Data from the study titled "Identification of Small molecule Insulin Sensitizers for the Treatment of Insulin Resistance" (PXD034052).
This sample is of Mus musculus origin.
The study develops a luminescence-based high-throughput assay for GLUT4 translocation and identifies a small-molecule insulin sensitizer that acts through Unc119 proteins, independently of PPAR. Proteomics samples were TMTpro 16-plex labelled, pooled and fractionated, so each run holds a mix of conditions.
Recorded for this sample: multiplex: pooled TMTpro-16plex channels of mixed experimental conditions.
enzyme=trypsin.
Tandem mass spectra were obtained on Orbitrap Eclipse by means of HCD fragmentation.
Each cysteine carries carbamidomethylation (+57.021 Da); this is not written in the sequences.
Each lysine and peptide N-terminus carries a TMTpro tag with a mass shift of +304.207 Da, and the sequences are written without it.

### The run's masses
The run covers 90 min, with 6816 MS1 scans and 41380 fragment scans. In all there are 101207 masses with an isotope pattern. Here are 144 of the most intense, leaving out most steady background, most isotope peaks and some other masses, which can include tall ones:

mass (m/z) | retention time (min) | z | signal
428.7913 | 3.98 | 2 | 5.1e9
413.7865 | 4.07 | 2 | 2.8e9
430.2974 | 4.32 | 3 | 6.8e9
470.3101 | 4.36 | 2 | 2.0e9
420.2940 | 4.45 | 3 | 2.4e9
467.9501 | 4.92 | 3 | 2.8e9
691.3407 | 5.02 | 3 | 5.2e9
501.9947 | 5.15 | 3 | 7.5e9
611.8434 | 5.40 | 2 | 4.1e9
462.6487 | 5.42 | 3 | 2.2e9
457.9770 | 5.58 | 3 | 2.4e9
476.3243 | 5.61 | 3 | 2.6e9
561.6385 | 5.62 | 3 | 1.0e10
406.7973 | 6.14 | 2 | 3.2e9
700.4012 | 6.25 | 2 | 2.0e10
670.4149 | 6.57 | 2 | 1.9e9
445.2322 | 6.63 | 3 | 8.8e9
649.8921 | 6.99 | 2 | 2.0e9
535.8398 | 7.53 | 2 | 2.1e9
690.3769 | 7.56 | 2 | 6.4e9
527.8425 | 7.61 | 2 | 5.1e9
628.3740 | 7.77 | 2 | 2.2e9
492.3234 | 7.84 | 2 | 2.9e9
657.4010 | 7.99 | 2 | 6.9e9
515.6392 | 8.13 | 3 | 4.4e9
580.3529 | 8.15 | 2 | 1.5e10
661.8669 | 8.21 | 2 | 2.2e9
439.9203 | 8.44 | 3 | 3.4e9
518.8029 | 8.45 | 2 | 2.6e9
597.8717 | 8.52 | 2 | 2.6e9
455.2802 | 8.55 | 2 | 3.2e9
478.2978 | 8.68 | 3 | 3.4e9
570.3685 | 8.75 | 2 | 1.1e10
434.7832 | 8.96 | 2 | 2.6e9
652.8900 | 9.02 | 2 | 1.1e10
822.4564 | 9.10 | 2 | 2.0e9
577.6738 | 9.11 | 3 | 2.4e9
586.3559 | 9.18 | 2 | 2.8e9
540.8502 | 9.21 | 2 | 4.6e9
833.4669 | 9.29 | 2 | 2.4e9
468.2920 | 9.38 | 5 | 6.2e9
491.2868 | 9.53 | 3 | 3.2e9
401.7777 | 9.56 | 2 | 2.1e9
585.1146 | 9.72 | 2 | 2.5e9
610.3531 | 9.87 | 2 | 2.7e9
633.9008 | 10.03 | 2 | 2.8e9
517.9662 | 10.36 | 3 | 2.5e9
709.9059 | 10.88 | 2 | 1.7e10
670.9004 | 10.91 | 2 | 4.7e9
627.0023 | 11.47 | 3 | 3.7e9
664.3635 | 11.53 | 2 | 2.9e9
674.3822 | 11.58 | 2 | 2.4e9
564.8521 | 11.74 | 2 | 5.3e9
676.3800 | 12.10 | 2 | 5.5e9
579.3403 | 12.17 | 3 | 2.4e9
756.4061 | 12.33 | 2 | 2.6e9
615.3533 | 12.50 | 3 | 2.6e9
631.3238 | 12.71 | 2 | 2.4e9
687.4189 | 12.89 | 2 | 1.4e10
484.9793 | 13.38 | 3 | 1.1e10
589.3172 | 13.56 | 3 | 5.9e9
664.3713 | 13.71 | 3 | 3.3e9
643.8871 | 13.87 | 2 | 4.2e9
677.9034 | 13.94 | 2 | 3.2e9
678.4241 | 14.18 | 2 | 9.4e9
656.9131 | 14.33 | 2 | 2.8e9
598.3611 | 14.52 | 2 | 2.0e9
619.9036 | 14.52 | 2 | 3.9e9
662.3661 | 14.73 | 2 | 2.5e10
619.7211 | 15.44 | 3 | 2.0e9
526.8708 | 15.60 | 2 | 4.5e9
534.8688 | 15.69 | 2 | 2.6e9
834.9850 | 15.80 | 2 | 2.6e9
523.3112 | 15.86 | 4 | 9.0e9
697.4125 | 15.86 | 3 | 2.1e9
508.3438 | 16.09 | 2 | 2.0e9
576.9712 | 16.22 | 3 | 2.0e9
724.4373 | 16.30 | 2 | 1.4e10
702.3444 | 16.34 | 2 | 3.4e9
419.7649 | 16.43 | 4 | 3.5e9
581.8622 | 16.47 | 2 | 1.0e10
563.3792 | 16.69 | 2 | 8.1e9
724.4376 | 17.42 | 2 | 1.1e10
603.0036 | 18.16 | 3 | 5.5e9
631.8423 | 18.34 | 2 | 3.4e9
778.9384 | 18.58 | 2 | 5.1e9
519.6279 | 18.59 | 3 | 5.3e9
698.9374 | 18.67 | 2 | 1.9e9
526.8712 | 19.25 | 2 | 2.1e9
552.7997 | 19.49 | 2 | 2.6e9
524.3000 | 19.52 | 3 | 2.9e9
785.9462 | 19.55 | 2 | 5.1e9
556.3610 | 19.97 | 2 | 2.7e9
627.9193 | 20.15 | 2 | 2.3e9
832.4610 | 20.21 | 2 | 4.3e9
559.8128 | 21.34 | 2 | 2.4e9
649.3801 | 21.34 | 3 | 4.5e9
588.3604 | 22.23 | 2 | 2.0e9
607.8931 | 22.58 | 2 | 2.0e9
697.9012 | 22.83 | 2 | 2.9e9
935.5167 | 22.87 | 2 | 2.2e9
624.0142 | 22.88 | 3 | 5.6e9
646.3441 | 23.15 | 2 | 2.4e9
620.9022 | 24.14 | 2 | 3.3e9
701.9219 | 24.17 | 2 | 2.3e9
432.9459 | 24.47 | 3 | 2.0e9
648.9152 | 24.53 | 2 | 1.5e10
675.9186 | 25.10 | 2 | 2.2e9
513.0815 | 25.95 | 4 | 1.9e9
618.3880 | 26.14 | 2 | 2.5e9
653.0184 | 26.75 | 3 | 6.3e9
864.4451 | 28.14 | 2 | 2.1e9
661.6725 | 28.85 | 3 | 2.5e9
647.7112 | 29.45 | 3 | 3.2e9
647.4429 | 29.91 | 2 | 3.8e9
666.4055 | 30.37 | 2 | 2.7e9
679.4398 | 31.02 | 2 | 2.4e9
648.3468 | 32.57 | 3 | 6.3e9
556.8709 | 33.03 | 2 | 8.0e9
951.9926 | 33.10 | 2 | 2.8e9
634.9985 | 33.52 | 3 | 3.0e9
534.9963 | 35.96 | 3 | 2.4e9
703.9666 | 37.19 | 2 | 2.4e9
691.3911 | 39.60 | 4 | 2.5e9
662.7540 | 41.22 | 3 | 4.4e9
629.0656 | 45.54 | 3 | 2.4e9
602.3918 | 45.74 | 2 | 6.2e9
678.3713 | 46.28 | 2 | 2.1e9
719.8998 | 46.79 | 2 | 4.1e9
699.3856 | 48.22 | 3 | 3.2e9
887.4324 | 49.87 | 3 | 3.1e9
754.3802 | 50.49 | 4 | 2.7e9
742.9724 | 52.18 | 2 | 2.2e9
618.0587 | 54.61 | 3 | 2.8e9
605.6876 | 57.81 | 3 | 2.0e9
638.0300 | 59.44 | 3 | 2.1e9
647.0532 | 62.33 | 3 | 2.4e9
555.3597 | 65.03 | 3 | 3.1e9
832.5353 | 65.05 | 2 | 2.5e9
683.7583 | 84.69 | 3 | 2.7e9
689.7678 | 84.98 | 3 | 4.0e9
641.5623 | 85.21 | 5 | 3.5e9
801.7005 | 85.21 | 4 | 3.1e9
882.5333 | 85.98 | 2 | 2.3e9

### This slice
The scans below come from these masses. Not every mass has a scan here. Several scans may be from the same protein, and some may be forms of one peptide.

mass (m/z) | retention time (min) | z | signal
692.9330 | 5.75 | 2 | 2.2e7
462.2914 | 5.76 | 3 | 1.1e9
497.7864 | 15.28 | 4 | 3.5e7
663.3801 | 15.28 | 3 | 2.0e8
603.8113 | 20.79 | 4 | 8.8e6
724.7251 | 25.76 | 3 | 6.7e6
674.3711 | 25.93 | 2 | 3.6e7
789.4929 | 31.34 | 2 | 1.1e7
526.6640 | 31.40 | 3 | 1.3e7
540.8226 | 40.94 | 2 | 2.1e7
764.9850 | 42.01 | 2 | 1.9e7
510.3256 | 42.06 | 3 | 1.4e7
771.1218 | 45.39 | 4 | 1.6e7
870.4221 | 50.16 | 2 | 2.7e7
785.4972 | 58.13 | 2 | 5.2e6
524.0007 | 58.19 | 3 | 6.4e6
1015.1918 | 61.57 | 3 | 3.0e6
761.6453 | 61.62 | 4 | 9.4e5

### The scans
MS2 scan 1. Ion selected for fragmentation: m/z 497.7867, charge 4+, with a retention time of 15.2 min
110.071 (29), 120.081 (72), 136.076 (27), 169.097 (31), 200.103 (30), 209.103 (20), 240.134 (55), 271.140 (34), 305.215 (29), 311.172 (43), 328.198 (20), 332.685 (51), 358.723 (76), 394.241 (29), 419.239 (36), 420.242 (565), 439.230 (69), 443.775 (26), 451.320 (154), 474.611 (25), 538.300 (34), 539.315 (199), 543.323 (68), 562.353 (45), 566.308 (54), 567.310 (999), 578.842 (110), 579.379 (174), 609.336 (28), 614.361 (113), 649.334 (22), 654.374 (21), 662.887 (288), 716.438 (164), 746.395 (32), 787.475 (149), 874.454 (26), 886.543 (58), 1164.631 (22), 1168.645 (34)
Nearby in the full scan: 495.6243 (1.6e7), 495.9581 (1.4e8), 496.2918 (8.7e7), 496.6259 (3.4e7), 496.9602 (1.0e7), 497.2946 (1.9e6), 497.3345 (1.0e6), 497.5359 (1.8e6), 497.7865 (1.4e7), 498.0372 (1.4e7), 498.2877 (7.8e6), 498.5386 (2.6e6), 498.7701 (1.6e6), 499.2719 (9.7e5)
First choice: DFPPAAAQVAHQK, 99%
Protein: Death-associated protein 1 (Dap, Q91XC8)
Identified fragments: 451.320 (y1); 579.379 (y2); 716.438 (y3); 358.723 (y3^2+); 787.475 (y4); 394.241 (y4^2+); 886.543 (y5); 443.775 (y5^2+); 543.323 (y7^2+); 578.842 (y8^2+); 614.361 (y9^2+); 662.887 (y10^2+); 474.611 (y11^3+); 420.242 (b1); 567.310 (b2); 562.353 (y2-NH3); 654.374 (y10-NH3^2+); 539.315 (a2); 169.097 (PA internal); 200.103 (AQ internal); 209.103 (AH internal); 240.134 (PAA internal); 271.140 (AAQ internal); 311.172 (PAAA internal); 439.230 (PAAAQ internal); 538.300 (PAAAQV internal); 110.071 (imm. H); 120.081 (imm. F); 305.215 (tag ion)

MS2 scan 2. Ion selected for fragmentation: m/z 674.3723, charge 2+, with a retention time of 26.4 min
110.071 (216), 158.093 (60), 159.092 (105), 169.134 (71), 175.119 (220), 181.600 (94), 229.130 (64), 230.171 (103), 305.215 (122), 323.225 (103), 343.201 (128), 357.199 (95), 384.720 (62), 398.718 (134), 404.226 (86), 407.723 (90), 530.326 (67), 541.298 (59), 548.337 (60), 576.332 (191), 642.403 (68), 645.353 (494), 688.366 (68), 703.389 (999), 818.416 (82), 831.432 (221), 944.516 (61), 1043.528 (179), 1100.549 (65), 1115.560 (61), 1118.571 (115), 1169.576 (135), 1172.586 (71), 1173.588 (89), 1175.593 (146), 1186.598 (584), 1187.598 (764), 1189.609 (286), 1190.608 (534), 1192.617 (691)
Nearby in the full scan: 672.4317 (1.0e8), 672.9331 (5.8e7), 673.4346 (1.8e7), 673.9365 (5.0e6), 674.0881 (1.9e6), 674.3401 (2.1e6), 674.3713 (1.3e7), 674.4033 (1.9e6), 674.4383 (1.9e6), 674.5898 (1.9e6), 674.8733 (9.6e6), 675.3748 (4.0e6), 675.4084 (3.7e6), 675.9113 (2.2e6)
First choice: PQDWISAAR, 99%
Protein: Endoplasmic reticulum membrane protein complex subunit 7 (Emc7, Q9EP72)
Identified fragments: 175.119 (y1); 404.226 (y4); 703.389 (y6); 818.416 (y7); 530.326 (b2); 645.353 (b3); 831.432 (b4); 944.516 (b5); 158.093 (y1-NH3); 229.130 (y2-NH3); 159.092 (imm. W); 305.215 (tag ion)

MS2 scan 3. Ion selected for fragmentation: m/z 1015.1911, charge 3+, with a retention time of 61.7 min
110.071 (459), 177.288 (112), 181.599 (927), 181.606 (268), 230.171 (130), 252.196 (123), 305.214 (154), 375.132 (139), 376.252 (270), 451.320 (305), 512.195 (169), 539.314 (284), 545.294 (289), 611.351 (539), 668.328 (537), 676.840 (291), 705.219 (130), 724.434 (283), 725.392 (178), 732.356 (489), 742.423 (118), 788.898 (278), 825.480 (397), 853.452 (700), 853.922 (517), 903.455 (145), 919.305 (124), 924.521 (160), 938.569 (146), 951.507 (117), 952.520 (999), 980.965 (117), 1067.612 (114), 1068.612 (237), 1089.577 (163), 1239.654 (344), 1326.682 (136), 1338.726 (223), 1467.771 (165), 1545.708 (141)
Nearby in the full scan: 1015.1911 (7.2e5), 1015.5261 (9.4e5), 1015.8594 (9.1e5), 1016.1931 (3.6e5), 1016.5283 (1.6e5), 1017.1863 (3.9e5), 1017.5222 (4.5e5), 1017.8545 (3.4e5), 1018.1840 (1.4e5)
First choice: AYWQVHMDQLEVGN[+0.9840]ELTLCK, 95%
Protein: Cathepsin D (Ctsd, P18242)
Identified fragments: 451.320 (y1); 611.351 (y2); 724.434 (y3); 825.480 (y4); 938.569 (y5); 1067.612 (y6); 1239.654 (y8); 1338.726 (y9); 1467.771 (y10); 376.252 (b1); 539.314 (b2); 725.392 (b3); 853.452 (b4); 952.520 (b5); 1089.577 (b6); 545.294 (b6^2+); 668.328 (b8^2+); 732.356 (b9^2+); 788.898 (b10^2+); 924.521 (a5); 375.132 (MDQ internal); 512.195 (HMDQ internal); 110.071 (imm. H); 305.214 (tag ion)

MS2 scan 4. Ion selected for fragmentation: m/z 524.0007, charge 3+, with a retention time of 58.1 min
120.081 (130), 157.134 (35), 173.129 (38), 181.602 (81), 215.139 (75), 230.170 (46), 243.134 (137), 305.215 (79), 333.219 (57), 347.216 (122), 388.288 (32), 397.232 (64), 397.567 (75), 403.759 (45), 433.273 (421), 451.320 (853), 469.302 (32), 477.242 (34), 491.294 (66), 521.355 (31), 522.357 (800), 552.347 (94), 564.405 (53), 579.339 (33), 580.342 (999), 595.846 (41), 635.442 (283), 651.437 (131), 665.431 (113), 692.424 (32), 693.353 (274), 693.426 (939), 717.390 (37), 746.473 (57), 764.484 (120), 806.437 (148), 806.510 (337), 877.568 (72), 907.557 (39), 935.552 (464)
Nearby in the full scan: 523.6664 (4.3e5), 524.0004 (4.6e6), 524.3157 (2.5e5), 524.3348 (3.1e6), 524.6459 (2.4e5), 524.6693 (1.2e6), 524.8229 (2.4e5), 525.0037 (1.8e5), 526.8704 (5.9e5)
First choice: QFILELAK, 99%
Protein: Hsp90 co-chaperone Cdc37 (Cdc37, Q61081)
Identified fragments: 451.320 (y1); 522.357 (y2); 635.442 (y3); 764.484 (y4); 877.568 (y5); 433.273 (b1); 580.342 (b2); 693.426 (b3); 806.510 (b4); 935.552 (b5); 746.473 (y4-H2O); 552.347 (a2); 665.431 (a3); 907.557 (a5); 215.139 (LE-CO internal); 243.134 (LE internal); 469.302 (ILEL internal); 120.081 (imm. F); 305.215 (tag ion)

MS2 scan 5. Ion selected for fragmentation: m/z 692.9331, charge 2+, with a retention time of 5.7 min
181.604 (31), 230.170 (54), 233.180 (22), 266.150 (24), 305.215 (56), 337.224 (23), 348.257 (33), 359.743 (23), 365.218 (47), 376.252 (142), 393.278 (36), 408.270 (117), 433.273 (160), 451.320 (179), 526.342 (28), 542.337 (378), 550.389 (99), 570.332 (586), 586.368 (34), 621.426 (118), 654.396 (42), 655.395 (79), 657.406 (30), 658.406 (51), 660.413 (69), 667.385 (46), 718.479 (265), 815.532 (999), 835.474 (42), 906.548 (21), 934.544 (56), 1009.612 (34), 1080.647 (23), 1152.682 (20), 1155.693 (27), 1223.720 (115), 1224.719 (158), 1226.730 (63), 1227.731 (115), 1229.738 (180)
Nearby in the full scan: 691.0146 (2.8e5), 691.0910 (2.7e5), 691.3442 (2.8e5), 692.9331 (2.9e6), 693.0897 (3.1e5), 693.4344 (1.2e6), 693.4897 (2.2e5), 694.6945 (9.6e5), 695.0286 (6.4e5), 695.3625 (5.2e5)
First choice: AGHPPAVK, 99%
Protein: Death-associated protein 1 (Dap, Q91XC8)
Identified fragments: 451.320 (y1); 550.389 (y2); 621.426 (y3); 718.479 (y4); 359.743 (y4^2+); 815.532 (y5); 408.270 (y5^2+); 1009.612 (y7); 376.252 (b1); 433.273 (b2); 570.332 (b3); 667.385 (b4); 835.474 (b6); 934.544 (b7); 348.257 (a1); 542.337 (a3); 906.548 (a7); 266.150 (PPA internal); 365.218 (PPAV internal); 305.215 (tag ion)

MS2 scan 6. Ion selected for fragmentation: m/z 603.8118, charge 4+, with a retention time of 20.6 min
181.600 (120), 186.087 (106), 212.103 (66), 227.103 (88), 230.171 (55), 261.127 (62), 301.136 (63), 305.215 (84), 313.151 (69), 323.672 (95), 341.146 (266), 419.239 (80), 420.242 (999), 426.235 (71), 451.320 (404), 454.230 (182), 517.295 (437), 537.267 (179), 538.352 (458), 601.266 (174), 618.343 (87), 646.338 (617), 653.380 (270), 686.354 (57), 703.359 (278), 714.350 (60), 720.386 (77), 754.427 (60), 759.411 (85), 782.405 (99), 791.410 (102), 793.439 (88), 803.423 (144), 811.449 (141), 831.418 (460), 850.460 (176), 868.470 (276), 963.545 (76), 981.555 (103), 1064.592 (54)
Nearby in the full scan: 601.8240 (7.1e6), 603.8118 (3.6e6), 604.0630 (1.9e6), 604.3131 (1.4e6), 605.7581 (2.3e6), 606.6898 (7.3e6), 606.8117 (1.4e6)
First choice: DPEGQPGGELM[+15.9949]LGGTDSK, 98%
Protein: Cathepsin D (Ctsd, P18242)
Identified fragments: 451.320 (y1); 538.352 (y2); 653.380 (y3); 754.427 (y4); 811.449 (y5); 868.470 (y6); 981.555 (y7); 791.410 (y13^2+); 420.242 (b1); 517.295 (b2); 646.338 (b3); 703.359 (b4); 831.418 (b5); 793.439 (y5-H2O); 850.460 (y6-H2O); 963.545 (y7-H2O); 1064.592 (y8-CH4SO); 759.411 (y13-CH4SO^2+); 782.405 (y13-H2O^2+); 618.343 (a3); 803.423 (a5); 186.087 (GQ internal); 212.103 (PGG internal); 227.103 (PE internal); 261.127 (LM[+15.9949] internal); 341.146 (PGGE internal); 454.230 (PGGEL internal); 601.266 (PGGELM[+15.9949] internal); 305.215 (tag ion)

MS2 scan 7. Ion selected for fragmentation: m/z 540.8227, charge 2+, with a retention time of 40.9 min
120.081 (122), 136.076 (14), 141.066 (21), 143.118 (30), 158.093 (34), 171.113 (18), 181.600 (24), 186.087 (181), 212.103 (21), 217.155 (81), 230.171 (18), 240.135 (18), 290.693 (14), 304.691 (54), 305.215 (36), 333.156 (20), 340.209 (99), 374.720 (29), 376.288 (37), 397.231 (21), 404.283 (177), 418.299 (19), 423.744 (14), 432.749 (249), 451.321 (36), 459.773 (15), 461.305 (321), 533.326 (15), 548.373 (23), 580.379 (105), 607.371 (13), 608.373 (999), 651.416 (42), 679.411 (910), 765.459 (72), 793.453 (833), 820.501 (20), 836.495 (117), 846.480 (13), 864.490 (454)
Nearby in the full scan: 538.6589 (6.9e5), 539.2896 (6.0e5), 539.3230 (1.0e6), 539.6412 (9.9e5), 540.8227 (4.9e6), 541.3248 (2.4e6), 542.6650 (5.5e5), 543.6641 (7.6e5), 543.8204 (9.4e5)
First choice: VGFANAVV, 99%
Protein: Cathepsin D (Ctsd, P18242)
Identified fragments: 217.155 (y2); 404.283 (b1); 461.305 (b2); 608.373 (b3); 679.411 (b4); 793.453 (b5); 864.490 (b6); 846.480 (b6-H2O); 376.288 (a1); 580.379 (a3); 651.416 (a4); 765.459 (a5); 836.495 (a6); 143.118 (AV-CO internal); 158.093 (AN-CO internal); 171.113 (AV internal); 186.087 (AN internal); 333.156 (FAN internal); 120.081 (imm. F); 305.215 (tag ion)

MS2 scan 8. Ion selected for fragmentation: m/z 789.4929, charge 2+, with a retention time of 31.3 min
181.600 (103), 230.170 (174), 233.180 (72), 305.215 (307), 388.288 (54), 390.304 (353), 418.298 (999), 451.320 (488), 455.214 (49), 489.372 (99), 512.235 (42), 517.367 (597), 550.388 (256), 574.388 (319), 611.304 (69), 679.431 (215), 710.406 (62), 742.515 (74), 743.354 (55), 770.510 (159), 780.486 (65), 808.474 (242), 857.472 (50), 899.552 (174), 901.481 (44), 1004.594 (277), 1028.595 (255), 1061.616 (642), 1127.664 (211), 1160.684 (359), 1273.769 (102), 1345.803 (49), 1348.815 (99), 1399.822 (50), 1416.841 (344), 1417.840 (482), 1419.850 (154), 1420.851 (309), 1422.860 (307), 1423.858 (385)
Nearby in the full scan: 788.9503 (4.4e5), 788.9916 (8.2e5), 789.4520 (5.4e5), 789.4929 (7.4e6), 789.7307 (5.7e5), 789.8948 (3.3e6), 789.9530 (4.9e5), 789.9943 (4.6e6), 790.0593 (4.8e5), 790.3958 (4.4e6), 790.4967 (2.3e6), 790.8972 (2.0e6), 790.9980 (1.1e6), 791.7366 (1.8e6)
First choice: LVGPVEEVK, 99%
Protein: Cathepsin D (Ctsd, P18242)
Identified fragments: 451.320 (y1); 550.388 (y2); 679.431 (y3); 808.474 (y4); 1004.594 (y6); 1061.616 (y7); 1160.684 (y8); 418.298 (b1); 517.367 (b2); 574.388 (b3); 770.510 (b5); 899.552 (b6); 1028.595 (b7); 1127.664 (b8); 390.304 (a1); 489.372 (a2); 742.515 (a5); 780.486 (prec-H2O^2+); 455.214 (PVEE internal); 305.215 (tag ion)

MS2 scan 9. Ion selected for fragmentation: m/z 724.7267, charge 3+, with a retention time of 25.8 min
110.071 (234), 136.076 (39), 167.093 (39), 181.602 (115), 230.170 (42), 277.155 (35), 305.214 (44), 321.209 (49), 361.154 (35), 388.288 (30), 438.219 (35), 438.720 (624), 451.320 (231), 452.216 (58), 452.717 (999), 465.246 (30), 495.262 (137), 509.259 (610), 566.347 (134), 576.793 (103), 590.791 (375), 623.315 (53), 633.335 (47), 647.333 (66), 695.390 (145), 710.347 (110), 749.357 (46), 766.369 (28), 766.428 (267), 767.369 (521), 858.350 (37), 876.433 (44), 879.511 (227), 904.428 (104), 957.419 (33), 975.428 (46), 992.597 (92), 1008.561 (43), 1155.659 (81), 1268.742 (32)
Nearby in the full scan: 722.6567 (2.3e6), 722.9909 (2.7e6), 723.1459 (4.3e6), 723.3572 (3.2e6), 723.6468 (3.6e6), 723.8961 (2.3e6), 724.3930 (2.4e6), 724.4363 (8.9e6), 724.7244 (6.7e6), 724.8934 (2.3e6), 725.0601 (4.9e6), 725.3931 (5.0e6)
First choice: CSASGHLYILAEDK, 99%
Protein: Isoleucine--tRNA ligase, mitochondrial (Iars2, Q8BIJ6)
Identified fragments: 451.320 (y1); 566.347 (y2); 695.390 (y3); 766.428 (y4); 879.511 (y5); 992.597 (y6); 1155.659 (y7); 1268.742 (y8); 465.246 (b1); 623.315 (b3); 710.347 (b4); 767.369 (b5); 904.428 (b6); 452.717 (b6^2+); 509.259 (b7^2+); 590.791 (b8^2+); 647.333 (b9^2+); 749.357 (b5-H2O); 876.433 (a6); 277.155 (LY internal); 110.071 (imm. H); 136.076 (imm. Y); 305.214 (tag ion)

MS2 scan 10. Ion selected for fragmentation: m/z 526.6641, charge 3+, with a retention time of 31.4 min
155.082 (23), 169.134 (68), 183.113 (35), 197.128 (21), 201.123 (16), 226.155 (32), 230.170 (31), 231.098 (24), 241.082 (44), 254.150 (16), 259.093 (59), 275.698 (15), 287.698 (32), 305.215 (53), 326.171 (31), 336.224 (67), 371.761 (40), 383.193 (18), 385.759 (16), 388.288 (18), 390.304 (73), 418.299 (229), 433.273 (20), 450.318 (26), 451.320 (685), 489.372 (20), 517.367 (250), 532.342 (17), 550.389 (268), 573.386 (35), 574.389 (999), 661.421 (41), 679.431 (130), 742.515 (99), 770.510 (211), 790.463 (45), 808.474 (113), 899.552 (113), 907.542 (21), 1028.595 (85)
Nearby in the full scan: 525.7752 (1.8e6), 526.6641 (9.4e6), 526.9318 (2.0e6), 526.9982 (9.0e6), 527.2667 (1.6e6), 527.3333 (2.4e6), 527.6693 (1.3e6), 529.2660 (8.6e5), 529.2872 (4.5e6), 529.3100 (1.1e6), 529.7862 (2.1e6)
The same neutral mass as scan 8, at another charge and at about the same time. The peaks in common include that scan's b3, b5, b6, b7, y1, y2, y3 and y4.
First choice: LVGPVEEVK, 99%
Protein: Cathepsin D (Ctsd, P18242)
Identified fragments: 451.320 (y1); 550.389 (y2); 275.698 (y2^2+); 679.431 (y3); 808.474 (y4); 907.542 (y5); 418.299 (b1); 517.367 (b2); 574.389 (b3); 770.510 (b5); 899.552 (b6); 1028.595 (b7); 661.421 (y3-H2O); 790.463 (y4-H2O); 390.304 (a1); 489.372 (a2); 742.515 (a5); 155.082 (GP internal); 169.134 (PV-CO internal); 197.128 (PV internal); 231.098 (EE-CO internal); 241.082 (EE-H2O internal); 254.150 (VGP internal); 259.093 (EE internal); 326.171 (PVE internal); 383.193 (GPVE internal); 305.215 (tag ion)

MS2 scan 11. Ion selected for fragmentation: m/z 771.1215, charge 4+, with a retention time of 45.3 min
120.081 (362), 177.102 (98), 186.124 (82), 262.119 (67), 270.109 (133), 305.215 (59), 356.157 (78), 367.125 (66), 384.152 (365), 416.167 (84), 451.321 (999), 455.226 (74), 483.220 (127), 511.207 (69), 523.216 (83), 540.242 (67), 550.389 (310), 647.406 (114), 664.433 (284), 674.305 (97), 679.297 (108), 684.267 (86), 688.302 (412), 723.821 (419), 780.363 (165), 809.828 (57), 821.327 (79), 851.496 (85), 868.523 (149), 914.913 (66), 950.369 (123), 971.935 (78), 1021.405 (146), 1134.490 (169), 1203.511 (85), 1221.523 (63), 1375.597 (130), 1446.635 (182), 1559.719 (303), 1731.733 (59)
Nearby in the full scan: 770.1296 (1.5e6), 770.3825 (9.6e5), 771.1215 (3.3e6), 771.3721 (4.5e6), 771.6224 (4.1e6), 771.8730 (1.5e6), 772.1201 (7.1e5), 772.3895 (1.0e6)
First choice: no confident match

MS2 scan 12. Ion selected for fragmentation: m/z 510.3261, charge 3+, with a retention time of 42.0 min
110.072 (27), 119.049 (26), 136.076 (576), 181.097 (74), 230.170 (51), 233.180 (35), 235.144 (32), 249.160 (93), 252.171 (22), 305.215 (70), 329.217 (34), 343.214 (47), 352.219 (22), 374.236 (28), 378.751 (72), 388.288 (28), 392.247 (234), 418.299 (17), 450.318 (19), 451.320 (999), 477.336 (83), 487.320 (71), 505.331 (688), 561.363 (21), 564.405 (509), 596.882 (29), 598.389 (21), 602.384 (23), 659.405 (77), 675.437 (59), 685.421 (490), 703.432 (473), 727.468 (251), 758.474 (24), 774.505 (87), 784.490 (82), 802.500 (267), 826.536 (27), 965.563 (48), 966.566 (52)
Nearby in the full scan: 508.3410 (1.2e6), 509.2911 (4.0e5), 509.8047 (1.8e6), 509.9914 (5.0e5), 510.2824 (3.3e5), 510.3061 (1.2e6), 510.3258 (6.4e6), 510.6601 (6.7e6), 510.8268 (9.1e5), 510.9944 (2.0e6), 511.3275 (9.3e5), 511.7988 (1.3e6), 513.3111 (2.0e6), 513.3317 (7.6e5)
First choice: SLPTVYLK, 99%
Protein: Cathepsin D (Ctsd, P18242)
Identified fragments: 451.320 (y1); 564.405 (y2); 727.468 (y3); 826.536 (y4); 392.247 (b1); 505.331 (b2); 602.384 (b3); 703.432 (b4); 802.500 (b5); 965.563 (b6); 487.320 (b2-H2O); 685.421 (b4-H2O); 784.490 (b5-H2O); 477.336 (a2); 675.437 (a4); 774.505 (a5); 136.076 (imm. Y); 305.215 (tag ion); 966.566 (b6 isotope)

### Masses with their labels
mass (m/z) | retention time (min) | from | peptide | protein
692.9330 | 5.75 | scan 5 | AGHPPAVK | Dap
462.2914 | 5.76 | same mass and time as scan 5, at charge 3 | AGHPPAVK | Dap
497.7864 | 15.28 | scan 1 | DFPPAAAQVAHQK | Dap
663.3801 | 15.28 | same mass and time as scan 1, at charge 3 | DFPPAAAQVAHQK | Dap
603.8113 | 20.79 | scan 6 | DPEGQPGGELM[+15.9949]LGGTDSK | Ctsd
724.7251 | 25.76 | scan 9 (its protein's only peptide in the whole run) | CSASGHLYILAEDK | Iars2 (rests on one peptide)
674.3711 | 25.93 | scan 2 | PQDWISAAR | Emc7
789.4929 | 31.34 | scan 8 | LVGPVEEVK | Ctsd
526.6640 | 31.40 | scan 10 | LVGPVEEVK | Ctsd
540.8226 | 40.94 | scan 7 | VGFANAVV | Ctsd
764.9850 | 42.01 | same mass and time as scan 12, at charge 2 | SLPTVYLK | Ctsd
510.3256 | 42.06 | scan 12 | SLPTVYLK | Ctsd
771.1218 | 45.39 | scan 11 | unknown | -
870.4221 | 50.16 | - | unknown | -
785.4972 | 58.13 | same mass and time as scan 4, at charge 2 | QFILELAK | Cdc37
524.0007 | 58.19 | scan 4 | QFILELAK | Cdc37
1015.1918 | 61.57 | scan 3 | AYWQVHMDQLEVGN[+0.9840]ELTLCK | Ctsd
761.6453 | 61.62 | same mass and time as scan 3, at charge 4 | AYWQVHMDQLEVGN[+0.9840]ELTLCK | Ctsd

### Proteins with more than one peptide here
- Scans 1 and 5: 2 peptides of Death-associated protein 1 (Dap, Q91XC8). These scans cover residues 13-20 and 69-81 of its 102 residues.
- Scans 3, 6, 7, 8, 10 and 12: 5 peptides of Cathepsin D (Ctsd, P18242). These scans cover residues 234-251, 266-285, 299-307, 332-339 and 402-409 of its 410 residues.